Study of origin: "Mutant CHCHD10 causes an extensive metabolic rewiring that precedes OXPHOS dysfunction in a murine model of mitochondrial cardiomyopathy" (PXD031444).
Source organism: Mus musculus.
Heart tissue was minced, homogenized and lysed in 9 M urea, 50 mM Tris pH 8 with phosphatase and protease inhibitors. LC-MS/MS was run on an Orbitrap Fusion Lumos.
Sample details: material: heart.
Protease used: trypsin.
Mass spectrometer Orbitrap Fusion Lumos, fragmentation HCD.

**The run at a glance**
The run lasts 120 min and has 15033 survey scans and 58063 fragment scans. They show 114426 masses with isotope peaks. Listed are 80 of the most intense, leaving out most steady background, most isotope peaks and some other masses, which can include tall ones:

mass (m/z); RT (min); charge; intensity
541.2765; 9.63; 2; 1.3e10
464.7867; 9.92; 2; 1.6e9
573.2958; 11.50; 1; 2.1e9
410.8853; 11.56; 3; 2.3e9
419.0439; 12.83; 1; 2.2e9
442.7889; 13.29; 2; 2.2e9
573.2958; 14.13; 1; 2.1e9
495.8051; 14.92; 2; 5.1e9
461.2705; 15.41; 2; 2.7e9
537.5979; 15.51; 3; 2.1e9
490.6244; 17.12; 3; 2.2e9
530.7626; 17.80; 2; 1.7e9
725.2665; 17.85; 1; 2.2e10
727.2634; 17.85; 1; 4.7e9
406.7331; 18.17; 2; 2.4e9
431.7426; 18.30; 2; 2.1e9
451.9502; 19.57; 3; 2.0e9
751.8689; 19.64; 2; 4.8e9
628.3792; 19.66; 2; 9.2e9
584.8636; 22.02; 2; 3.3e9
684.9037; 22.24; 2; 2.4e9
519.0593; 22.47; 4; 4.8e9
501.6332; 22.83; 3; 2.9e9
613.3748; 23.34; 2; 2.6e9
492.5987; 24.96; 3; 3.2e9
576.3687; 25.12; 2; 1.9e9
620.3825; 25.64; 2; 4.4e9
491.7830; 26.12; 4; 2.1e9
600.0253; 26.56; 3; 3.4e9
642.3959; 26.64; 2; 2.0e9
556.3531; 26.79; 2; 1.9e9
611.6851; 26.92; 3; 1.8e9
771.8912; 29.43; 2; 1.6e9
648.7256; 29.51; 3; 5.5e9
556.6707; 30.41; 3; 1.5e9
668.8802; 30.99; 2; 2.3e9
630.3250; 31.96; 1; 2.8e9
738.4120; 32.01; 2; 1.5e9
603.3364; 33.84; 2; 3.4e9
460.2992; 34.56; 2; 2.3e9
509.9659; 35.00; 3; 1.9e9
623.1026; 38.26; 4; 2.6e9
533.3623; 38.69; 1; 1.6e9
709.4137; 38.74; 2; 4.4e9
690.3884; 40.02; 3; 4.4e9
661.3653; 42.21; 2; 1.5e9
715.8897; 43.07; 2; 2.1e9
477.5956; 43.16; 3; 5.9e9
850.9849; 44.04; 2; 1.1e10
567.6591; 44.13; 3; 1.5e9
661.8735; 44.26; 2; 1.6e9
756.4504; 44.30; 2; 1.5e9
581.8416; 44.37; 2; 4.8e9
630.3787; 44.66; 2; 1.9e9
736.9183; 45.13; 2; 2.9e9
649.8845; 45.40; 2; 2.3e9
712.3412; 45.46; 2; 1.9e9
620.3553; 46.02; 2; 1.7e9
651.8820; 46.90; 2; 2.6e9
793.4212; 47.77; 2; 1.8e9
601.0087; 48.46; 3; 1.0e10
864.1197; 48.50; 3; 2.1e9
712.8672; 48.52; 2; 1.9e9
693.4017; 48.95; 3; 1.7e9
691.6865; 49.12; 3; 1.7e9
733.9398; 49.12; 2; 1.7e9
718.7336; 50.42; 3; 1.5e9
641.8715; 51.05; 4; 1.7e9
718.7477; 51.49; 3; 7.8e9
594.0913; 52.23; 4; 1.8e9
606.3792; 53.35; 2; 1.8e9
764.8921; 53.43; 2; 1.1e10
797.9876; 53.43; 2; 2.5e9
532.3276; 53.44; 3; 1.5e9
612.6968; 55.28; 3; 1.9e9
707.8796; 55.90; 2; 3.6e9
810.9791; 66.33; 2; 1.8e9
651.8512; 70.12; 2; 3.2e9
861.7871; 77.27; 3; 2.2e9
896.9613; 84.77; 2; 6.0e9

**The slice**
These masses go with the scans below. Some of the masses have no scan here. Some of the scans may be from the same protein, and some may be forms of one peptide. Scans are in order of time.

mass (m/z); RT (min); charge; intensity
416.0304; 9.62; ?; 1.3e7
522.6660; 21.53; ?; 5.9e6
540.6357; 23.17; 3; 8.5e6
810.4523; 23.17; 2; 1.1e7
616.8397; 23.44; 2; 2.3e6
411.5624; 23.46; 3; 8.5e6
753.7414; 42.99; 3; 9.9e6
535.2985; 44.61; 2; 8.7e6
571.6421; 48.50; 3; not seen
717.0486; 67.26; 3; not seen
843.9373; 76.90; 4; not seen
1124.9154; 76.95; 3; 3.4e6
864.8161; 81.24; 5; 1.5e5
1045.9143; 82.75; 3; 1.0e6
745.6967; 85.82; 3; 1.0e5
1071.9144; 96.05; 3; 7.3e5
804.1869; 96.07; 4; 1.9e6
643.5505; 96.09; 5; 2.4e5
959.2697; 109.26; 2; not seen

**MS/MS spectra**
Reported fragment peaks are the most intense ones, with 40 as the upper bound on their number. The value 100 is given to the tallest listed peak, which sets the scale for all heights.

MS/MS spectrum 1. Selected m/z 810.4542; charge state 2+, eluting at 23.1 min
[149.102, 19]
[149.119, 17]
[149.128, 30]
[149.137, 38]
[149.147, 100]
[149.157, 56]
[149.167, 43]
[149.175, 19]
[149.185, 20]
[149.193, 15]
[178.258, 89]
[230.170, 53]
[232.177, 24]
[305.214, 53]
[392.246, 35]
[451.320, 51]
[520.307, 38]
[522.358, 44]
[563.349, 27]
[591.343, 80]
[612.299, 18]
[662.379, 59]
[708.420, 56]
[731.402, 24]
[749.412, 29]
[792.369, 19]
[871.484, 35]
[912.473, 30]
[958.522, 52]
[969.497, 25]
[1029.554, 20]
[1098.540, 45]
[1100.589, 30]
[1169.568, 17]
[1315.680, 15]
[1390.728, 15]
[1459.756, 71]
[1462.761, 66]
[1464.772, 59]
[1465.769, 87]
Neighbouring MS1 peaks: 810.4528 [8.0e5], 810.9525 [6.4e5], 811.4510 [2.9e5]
Peptide: (+304.21)-SQAASYGEAK(+304.21)
Probability: 90%
Source protein: Myomesin 2 (Myom2, Q14BI5)
Fragment matches:
tag ion	305.21
b1	392.25
y1	451.32
b2	520.31
y2	522.36
a3	563.35
b3	591.34
b4	662.38
y4	708.42
b5-H2O	731.40
b5	749.41
y5	871.48
b6	912.47
y6	958.52
b7	969.50
y7	1029.55
b8	1098.54
y8	1100.59
b9	1169.57

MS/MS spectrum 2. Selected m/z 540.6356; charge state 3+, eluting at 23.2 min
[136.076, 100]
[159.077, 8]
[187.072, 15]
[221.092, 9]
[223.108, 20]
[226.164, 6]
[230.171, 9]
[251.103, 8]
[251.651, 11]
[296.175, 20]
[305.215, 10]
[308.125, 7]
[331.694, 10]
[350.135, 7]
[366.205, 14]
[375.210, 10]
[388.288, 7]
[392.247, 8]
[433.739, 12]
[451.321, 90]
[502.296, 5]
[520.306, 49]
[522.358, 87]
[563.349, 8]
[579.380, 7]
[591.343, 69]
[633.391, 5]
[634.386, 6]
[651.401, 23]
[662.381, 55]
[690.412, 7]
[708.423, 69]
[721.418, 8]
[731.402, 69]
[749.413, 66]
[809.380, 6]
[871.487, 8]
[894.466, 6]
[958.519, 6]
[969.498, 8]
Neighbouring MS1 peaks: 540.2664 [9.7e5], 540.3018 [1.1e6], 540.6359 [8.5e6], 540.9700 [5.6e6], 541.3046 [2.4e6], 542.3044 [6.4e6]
Same neutral mass as scan 1, in a different charge state and at about the same time. Recurring here: scan 1's b4, b5, b7, y1, y2, y4, y5 and y6.
Peptide: (+304.21)-SQAASYGEAK(+304.21)
Probability: 99%
Source protein: Myomesin 2 (Myom2, Q14BI5)
Fragment matches:
imm Y	136.08
int AS	159.08
int GE	187.07
int YG	221.09
int SY-CO	223.11
y1(2+)	226.16
int SY	251.10
tag ion	305.22
int SYG	308.13
int YGE	350.14
b1	392.25
y1	451.32
b2-H2O	502.30
b2	520.31
y2	522.36
a3	563.35
b3	591.34
y3-H2O	633.39
a4	634.39
y3	651.40
b4	662.38
y4-H2O	690.41
y4	708.42
a5	721.42
b5-H2O	731.40
b5	749.41
y5	871.49
b6-H2O	894.47
y6	958.52
b7	969.50

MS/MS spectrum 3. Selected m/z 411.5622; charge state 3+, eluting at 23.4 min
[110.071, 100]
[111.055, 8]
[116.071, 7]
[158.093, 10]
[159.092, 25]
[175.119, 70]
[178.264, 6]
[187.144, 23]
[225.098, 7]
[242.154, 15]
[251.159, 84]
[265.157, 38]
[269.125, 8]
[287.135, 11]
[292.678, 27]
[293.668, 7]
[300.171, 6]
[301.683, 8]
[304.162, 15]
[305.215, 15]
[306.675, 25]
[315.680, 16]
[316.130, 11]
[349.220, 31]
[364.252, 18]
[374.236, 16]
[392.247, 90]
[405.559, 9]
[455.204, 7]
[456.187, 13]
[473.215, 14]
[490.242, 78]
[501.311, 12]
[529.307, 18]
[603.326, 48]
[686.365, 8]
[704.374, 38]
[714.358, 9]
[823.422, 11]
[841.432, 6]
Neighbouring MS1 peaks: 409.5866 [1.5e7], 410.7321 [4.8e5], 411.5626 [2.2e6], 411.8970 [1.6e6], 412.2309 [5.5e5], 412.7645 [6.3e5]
Peptide: (+304.21)-SHTIWER
Probability: 99%
Source protein: Myomesin 2 (Myom2, Q14BI5)
Fragment matches:
imm H	110.07
y1-NH3	158.09
imm W	159.09
y1	175.12
b2(2+)	265.16
y2-NH3	287.14
int IW	300.17
y2	304.16
tag ion	305.22
b3-H2O(2+)	306.68
b3(2+)	315.68
int WE	316.13
a1	364.25
b1	392.25
precursor-H2O(3+)	405.56
y3-NH3	473.22
y3	490.24
a2	501.31
b2	529.31
y4	603.33
y5-H2O	686.37
y5	704.37
y6-H2O	823.42
y6	841.43

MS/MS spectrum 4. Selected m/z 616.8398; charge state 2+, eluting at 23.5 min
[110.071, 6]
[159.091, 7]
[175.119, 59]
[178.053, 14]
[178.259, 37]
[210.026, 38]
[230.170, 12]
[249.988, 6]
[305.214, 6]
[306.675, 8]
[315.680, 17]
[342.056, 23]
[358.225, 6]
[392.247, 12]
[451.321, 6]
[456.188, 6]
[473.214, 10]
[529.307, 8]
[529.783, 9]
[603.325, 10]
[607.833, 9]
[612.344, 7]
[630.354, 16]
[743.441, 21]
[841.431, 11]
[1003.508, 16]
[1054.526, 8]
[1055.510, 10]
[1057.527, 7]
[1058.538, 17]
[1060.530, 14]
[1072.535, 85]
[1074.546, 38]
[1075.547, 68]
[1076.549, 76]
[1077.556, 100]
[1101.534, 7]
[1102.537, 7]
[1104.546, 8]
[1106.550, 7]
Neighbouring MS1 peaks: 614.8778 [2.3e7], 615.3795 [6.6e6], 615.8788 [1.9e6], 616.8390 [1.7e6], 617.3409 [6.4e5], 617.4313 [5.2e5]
The same neutral mass as scan 3, at another charge and at about the same time. Recurring here: that scan's b1, b2, y1, y4 and y6.
Peptide: (+304.21)-SHTIWER
Probability: 99%
Source protein: Myomesin 2 (Myom2, Q14BI5)
Fragment matches:
imm H	110.07
imm W	159.09
y1	175.12
tag ion	305.21
b1	392.25
y3-NH3	473.21
b2	529.31
b6(2+)	529.78
y4	603.33
precursor-H2O(2+)	607.83
b3-H2O	612.34
b3	630.35
b4	743.44
y6	841.43

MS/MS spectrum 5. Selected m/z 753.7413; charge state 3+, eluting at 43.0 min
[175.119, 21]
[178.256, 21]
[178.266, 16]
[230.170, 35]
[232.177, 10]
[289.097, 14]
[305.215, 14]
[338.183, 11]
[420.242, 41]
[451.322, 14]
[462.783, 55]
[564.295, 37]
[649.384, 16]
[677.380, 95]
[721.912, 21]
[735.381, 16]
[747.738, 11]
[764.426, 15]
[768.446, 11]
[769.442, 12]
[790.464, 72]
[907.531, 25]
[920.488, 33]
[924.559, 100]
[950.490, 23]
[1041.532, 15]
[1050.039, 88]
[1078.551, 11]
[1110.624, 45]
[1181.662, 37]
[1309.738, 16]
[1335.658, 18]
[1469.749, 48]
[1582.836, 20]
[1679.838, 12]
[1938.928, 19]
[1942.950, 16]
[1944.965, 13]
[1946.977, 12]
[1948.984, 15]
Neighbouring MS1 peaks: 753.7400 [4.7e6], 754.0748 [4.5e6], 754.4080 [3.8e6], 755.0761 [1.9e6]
Peptide: (+304.21)-DGSLIC(+57.02)QAGEPGK(+304.21)YR
Probability: 99%
Source protein: Myomesin 2 (Myom2, Q14BI5)
Fragment matches:
y1	175.12
int C(+57.02)Q	289.10
tag ion	305.22
y2	338.18
b1	420.24
y5(2+)	462.78
b3	564.30
a4	649.38
b4	677.38
y10(2+)	735.38
precursor-H2O(3+)	747.74
b5	790.46
y5-NH3	907.53
y14(2+)	920.49
y5	924.56
b6	950.49
b7	1078.55
y7	1110.62
y8	1181.66
b10	1335.66
y10	1469.75
y11	1582.84

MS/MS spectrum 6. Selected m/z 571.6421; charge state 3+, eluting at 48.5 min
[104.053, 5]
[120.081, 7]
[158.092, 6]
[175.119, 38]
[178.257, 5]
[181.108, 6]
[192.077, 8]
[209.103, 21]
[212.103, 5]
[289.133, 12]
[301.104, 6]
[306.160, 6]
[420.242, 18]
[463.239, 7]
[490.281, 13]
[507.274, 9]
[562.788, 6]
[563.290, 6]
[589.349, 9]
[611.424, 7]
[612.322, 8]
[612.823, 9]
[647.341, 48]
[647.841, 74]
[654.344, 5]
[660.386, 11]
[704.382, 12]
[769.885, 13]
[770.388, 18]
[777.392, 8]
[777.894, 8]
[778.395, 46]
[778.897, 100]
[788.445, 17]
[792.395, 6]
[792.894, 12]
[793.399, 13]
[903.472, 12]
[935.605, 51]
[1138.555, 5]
Peptide: (+304.21)-DSFRDQAVAIMR
Probability: 99%
Source protein: Dipeptidase 1 (Dpep1, P31428)
Fragment matches:
imm M	104.05
imm F	120.08
y1-NH3	158.09
y1	175.12
y2-NH3	289.13
y2	306.16
b1	420.24
b5(2+)	463.24
y4	490.28
b2	507.27
b7(2+)	562.79
b7(2+) isotope	563.29
y5	589.35
b8(2+)	612.32
b8(2+) isotope	612.82
y11(2+)	647.34
b9(2+)	647.84
b3	654.34
y6	660.39
b10(2+)	704.38
y7	788.45
y8	903.47

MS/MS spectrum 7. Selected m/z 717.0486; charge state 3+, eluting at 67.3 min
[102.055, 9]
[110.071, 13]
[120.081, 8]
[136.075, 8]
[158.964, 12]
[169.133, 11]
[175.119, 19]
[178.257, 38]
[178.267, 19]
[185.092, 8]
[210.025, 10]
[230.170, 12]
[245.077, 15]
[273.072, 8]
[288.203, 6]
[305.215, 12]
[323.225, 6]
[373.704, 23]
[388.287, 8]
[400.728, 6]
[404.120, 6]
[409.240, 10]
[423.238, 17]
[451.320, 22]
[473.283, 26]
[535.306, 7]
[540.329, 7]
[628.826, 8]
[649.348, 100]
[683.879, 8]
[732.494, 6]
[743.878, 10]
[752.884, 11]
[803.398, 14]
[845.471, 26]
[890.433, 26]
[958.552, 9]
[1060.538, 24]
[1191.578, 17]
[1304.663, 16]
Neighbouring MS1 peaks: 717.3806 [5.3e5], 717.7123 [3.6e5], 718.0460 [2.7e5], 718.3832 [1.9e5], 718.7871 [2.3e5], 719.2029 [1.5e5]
Peptide: (+304.21)-TENPVIMGLSSQN(+0.98)GQLR
Probability: 95%
Source protein: Probable ATP-dependent RNA helicase DDX6 (Ddx6, P54823)
Fragment matches:
imm E	102.06
y1	175.12
y2	288.20
tag ion	305.22
y4	473.28
b2	535.31
b3	649.35
y7	803.40
b5	845.47
y8	890.43
b6	958.55
y10	1060.54
y11	1191.58
y12	1304.66

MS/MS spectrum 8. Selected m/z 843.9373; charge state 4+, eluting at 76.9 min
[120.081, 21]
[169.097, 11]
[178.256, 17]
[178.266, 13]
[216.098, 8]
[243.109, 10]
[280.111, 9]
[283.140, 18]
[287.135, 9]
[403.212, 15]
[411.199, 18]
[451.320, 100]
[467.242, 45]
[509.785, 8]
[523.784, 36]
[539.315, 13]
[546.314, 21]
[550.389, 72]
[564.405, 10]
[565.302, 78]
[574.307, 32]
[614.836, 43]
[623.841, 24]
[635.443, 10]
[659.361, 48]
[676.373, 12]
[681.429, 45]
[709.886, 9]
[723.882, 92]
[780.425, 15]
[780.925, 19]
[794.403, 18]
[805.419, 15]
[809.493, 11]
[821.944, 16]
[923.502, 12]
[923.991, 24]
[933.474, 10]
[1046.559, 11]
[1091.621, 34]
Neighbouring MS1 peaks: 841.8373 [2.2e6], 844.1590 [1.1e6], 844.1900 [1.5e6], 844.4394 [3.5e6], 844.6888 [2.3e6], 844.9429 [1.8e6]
Peptide: (+304.21)-AYHEQLTVAEITNAC(+57.02)FEPANQMVK(+304.21)
Probability: 99%
Source protein: Tubulin alpha-1C chain (Tuba1c, P68373)
Fragment matches:
imm F	120.08
int PA	169.10
int TN	216.10
int NQ	243.11
int PAN	283.14
int TNA	287.14
b4(2+)	403.21
int PANQ	411.20
y1	451.32
b5(2+)	467.24
b6(2+)	523.78
b2	539.32
y7(2+)	546.31
y2	550.39
b7-H2O(2+)	565.30
b7(2+)	574.31
b8-H2O(2+)	614.84
b8(2+)	623.84
b9(2+)	659.36
b3	676.37
y3	681.43
b10(2+)	723.88
b11(2+)	780.43
b11(2+) isotope	780.93
b4	805.42
y4	809.49
b12-H2O(2+)	821.94
b5	933.47
b6	1046.56
y7	1091.62

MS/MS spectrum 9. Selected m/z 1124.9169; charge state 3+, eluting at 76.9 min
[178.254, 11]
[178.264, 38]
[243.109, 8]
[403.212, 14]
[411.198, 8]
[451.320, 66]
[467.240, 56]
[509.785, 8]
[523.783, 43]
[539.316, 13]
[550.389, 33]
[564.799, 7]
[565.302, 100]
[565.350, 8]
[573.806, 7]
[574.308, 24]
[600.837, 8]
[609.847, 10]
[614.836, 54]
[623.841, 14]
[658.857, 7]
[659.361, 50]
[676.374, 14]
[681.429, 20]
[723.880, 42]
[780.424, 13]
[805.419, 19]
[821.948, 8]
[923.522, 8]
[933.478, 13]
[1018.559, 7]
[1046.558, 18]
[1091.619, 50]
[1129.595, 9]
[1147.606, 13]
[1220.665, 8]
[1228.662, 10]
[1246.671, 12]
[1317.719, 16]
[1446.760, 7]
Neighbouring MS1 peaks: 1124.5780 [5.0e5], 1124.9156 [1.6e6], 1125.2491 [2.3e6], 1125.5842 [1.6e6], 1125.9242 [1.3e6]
Same neutral mass as scan 8, in a different charge state and at about the same time. The peaks in common include that scan's b8(2+), b9(2+), b10(2+), b11(2+), y1, y2, y3 and y7.
Peptide: (+304.21)-AYHEQLTVAEITNAC(+57.02)FEPANQMVK(+304.21)
Probability: 99%
Source protein: Tubulin alpha-1C chain (Tuba1c, P68373)
Fragment matches:
int NQ	243.11
b4(2+)	403.21
int PANQ	411.20
y1	451.32
b5(2+)	467.24
b6(2+)	523.78
b2	539.32
y2	550.39
b7-H2O(2+)	565.30
b7(2+)	574.31
b8-H2O(2+)	614.84
b8(2+)	623.84
b9(2+)	659.36
b3	676.37
y3	681.43
b10(2+)	723.88
b11(2+)	780.42
b4	805.42
b12-H2O(2+)	821.95
y5	923.52
b5	933.48
a6	1018.56
b6	1046.56
y7	1091.62
b7-H2O	1129.60
b7	1147.61
y8	1220.67
b8-H2O	1228.66
b8	1246.67
b9	1317.72
b10	1446.76

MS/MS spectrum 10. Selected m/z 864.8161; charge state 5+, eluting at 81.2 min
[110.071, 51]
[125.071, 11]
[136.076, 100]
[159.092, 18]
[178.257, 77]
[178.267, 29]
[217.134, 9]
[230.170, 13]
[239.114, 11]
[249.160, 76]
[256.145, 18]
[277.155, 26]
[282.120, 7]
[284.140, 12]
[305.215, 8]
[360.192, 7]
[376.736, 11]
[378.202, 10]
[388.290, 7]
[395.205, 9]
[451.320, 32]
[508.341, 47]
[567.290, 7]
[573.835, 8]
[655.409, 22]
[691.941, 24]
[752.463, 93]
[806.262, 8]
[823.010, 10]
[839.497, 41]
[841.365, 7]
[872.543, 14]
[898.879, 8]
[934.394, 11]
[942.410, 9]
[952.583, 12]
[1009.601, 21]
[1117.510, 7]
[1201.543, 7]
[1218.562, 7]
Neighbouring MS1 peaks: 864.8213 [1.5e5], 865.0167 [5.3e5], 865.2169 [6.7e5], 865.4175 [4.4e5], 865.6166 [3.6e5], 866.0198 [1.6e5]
Peptide: YLTLTHNC(+57.02)NTPWADNWLVDRGDDEAESHGLSPFGK(+304.21)
Probability: 90%
Source protein: Dipeptidase 1 (Dpep1, P31428)
Fragment matches:
imm H	110.07
imm Y	136.08
imm W	159.09
int TH	239.11
a2	249.16
int PW-CO	256.15
b2	277.16
int SHG	282.12
int PW	284.14
tag ion	305.22
b3-H2O	360.19
y4(2+)	376.74
b3	378.20
int SHGL	395.21
y1	451.32
y2	508.34
y8(2+)	573.84
y3	655.41
y4	752.46
y5	839.50
y6	952.58
y7	1009.60
b9	1117.51
b10-NH3	1201.54
b10	1218.56

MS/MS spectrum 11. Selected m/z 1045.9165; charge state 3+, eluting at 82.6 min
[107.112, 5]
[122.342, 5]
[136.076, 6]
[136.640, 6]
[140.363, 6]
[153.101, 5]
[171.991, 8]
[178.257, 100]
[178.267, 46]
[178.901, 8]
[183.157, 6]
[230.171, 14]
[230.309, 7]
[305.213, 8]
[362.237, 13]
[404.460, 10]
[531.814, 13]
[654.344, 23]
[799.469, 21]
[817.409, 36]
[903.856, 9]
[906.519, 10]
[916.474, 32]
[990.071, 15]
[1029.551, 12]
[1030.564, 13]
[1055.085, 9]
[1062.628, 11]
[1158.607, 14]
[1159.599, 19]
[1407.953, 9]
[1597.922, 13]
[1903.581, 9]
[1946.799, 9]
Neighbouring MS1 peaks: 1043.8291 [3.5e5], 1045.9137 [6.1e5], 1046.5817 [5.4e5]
Peptide: (+304.21)-GYEYVLEPSPVPLPLDRPQETK(+304.21)
Probability: 90%
Source protein: RCC1-like G exchanging factor-like protein (Rcc1l, Q9CYF5)
Fragment matches:
imm Y	136.08
tag ion	305.21
b1	362.24
y6(2+)	531.81
b3	654.34
y11(2+)	799.47
b4	817.41
y5	906.52
b5	916.47
b6	1029.55
y6	1062.63
b7	1158.61
y11	1597.92

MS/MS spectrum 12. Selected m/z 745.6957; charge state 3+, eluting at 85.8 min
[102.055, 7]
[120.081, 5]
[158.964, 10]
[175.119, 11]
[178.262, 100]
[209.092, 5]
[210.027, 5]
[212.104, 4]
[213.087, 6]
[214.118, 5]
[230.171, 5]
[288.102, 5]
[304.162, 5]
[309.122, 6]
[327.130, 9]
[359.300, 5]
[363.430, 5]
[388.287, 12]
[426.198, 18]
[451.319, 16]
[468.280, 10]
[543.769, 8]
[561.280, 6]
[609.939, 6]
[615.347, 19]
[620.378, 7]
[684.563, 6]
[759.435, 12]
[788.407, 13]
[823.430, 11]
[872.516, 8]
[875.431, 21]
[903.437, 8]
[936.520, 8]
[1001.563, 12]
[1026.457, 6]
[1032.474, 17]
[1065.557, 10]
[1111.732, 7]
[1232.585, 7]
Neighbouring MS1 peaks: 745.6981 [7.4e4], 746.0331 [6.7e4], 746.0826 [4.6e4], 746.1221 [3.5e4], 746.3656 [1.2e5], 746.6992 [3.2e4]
Peptide: (+304.21)-YFMEQTVEDNLAWER
Probability: 99%
Source protein: Myomesin 2 (Myom2, Q14BI5)
Fragment matches:
imm E	102.06
imm F	120.08
y1	175.12
y2	304.16
b1	468.28
y4	561.28
b2	615.35
y6	788.41
b4	875.43
y7	903.44
y8	1032.47
y10	1232.59

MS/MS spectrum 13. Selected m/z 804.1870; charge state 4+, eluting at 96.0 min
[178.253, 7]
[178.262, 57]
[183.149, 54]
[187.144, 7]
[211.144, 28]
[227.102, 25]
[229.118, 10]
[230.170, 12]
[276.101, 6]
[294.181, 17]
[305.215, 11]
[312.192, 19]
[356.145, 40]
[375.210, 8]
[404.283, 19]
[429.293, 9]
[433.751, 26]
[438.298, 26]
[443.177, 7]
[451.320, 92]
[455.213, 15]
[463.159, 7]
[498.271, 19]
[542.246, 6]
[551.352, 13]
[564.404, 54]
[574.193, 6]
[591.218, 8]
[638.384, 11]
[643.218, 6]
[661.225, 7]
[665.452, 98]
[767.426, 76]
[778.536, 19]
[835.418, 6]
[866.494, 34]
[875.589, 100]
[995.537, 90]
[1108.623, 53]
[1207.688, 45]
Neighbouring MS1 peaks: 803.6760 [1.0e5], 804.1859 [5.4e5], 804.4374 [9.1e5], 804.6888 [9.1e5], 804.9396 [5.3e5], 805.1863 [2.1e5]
Peptide: (+304.21)-VFSEVELVSNNM(+15.99)QSPEEVPITLK(+304.21)
Probability: 99%
Source protein: Dipeptidase 1 (Dpep1, P31428)
Fragment matches:
int PI-CO	183.15
int PI	211.14
int PE	227.10
int EV	229.12
int M(+15.99)Q	276.10
int PIT-H2O	294.18
tag ion	305.22
int PIT	312.19
int PEE	356.15
b1	404.28
y5-H2O(2+)	429.29
y5(2+)	438.30
int SPEE	443.18
y1	451.32
int PEEV	455.21
int SNNM(+15.99)	463.16
b2	551.35
y2	564.40
b3	638.38
y3	665.45
b4	767.43
y4	778.54
b5	866.49
y5	875.59
b6	995.54
b7	1108.62
b8	1207.69

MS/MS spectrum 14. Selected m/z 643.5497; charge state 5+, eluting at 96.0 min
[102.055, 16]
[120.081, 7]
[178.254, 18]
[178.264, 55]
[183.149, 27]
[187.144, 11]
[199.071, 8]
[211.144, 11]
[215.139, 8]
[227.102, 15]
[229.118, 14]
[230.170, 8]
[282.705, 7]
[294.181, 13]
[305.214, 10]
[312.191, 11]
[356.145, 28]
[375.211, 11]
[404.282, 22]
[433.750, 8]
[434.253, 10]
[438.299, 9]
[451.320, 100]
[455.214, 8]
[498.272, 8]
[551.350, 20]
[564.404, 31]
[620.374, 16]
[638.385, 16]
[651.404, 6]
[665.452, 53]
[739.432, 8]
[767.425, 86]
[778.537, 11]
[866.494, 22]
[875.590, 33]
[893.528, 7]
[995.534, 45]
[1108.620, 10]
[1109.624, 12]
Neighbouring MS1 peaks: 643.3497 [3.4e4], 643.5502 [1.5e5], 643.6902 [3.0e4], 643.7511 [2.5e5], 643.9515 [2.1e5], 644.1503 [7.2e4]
Same neutral mass as scan 13, at another charge and at about the same time. Shared peaks include scan 13's b6, b7, y1, y2, y3, y4, y5 and y5(2+).
Peptide: (+304.21)-VFSEVELVSNNM(+15.99)QSPEEVPITLK(+304.21)
Probability: 99%
Source protein: Dipeptidase 1 (Dpep1, P31428)
Fragment matches:
imm E	102.06
imm F	120.08
int PI-CO	183.15
int IT-CO	187.14
int PI	211.14
int IT	215.14
int PE	227.10
int EV	229.12
y2(2+)	282.71
int PIT-H2O	294.18
tag ion	305.21
int PIT	312.19
int PEE	356.15
b1	404.28
y5(2+)	438.30
y1	451.32
int PEEV	455.21
b2	551.35
y2	564.40
b3-H2O	620.37
b3	638.39
y3	665.45
a4	739.43
b4	767.43
y4	778.54
b5	866.49
y5	875.59
b6	995.53
b7	1108.62
b7 isotope	1109.62

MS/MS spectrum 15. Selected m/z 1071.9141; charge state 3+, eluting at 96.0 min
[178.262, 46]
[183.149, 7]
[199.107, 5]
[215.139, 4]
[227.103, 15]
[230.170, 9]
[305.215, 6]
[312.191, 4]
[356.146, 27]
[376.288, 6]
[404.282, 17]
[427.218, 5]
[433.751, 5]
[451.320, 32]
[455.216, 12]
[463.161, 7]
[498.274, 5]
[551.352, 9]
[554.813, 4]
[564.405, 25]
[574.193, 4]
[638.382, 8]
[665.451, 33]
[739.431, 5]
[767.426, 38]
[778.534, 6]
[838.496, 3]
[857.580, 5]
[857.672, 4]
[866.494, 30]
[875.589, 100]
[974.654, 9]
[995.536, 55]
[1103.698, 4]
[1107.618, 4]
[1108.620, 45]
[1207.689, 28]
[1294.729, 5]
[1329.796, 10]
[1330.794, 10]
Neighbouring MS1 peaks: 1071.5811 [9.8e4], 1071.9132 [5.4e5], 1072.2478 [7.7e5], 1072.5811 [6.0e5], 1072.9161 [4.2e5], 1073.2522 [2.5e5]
The same neutral mass as scan 13, at another charge and at about the same time. Recurring here: that scan's b6, b7, b8, y1, y2, y3, y4 and y5.
Peptide: (+304.21)-VFSEVELVSNNM(+15.99)QSPEEVPITLK(+304.21)
Probability: 99%
Source protein: Dipeptidase 1 (Dpep1, P31428)
Fragment matches:
int PE-CO	199.11
int IT	215.14
int PE	227.10
tag ion	305.22
int PIT	312.19
int PEE	356.15
a1	376.29
b1	404.28
y1	451.32
int PEEV	455.22
int SNNM(+15.99)	463.16
b2	551.35
y2	564.41
b3	638.38
y3	665.45
a4	739.43
b4	767.43
y4	778.53
a5	838.50
y5-H2O	857.58
b5	866.49
y5	875.59
y6	974.65
b6	995.54
y7	1103.70
b7	1108.62
b8	1207.69
b9	1294.73
y9	1329.80
y9 isotope	1330.79

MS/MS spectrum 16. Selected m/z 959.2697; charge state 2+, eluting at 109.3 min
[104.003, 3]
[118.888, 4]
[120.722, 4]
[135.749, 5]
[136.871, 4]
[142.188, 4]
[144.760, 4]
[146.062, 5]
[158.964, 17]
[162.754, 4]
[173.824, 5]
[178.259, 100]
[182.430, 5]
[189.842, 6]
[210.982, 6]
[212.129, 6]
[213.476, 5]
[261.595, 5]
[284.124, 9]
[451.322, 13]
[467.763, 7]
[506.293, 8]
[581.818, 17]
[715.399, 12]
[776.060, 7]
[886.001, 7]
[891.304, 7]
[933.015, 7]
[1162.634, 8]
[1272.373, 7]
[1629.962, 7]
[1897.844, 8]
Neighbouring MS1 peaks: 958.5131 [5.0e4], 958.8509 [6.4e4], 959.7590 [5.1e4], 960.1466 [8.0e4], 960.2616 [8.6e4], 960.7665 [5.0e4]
Peptide: not identified

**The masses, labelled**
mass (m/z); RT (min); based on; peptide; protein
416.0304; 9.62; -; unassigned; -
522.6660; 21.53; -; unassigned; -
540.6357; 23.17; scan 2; (+304.21)-SQAASYGEAK(+304.21); Myom2
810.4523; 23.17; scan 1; (+304.21)-SQAASYGEAK(+304.21); Myom2
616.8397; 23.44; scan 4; (+304.21)-SHTIWER; Myom2
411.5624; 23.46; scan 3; (+304.21)-SHTIWER; Myom2
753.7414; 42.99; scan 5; (+304.21)-DGSLIC(+57.02)QAGEPGK(+304.21)YR; Myom2
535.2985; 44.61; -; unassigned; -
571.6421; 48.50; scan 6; (+304.21)-DSFRDQAVAIMR; Dpep1
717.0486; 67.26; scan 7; (+304.21)-TENPVIMGLSSQN(+0.98)GQLR; Ddx6
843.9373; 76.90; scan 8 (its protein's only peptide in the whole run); (+304.21)-AYHEQLTVAEITNAC(+57.02)FEPANQMVK(+304.21); Tuba1c (rests on one peptide)
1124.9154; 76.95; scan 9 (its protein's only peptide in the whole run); (+304.21)-AYHEQLTVAEITNAC(+57.02)FEPANQMVK(+304.21); Tuba1c (rests on one peptide)
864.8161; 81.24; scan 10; YLTLTHNC(+57.02)NTPWADNWLVDRGDDEAESHGLSPFGK(+304.21); Dpep1
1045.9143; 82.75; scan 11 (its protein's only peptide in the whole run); (+304.21)-GYEYVLEPSPVPLPLDRPQETK(+304.21); Rcc1l (rests on one peptide)
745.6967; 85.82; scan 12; (+304.21)-YFMEQTVEDNLAWER; Myom2
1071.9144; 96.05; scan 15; (+304.21)-VFSEVELVSNNM(+15.99)QSPEEVPITLK(+304.21); Dpep1
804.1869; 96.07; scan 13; (+304.21)-VFSEVELVSNNM(+15.99)QSPEEVPITLK(+304.21); Dpep1
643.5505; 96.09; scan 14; (+304.21)-VFSEVELVSNNM(+15.99)QSPEEVPITLK(+304.21); Dpep1
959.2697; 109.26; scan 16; unassigned; -

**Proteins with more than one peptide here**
- Scans 1, 2, 3, 4, 5 and 12: 4 peptides of Myomesin 2 (Myom2, Q14BI5). These scans cover residues 91-100, 129-143, 162-168 and 190-204 of its 1463 residues.
- Scans 6, 10, 13, 14 and 15: 3 peptides of Dipeptidase 1 (Dpep1, P31428). These scans cover residues 17-28, 163-197 and 349-371 of its 410 residues.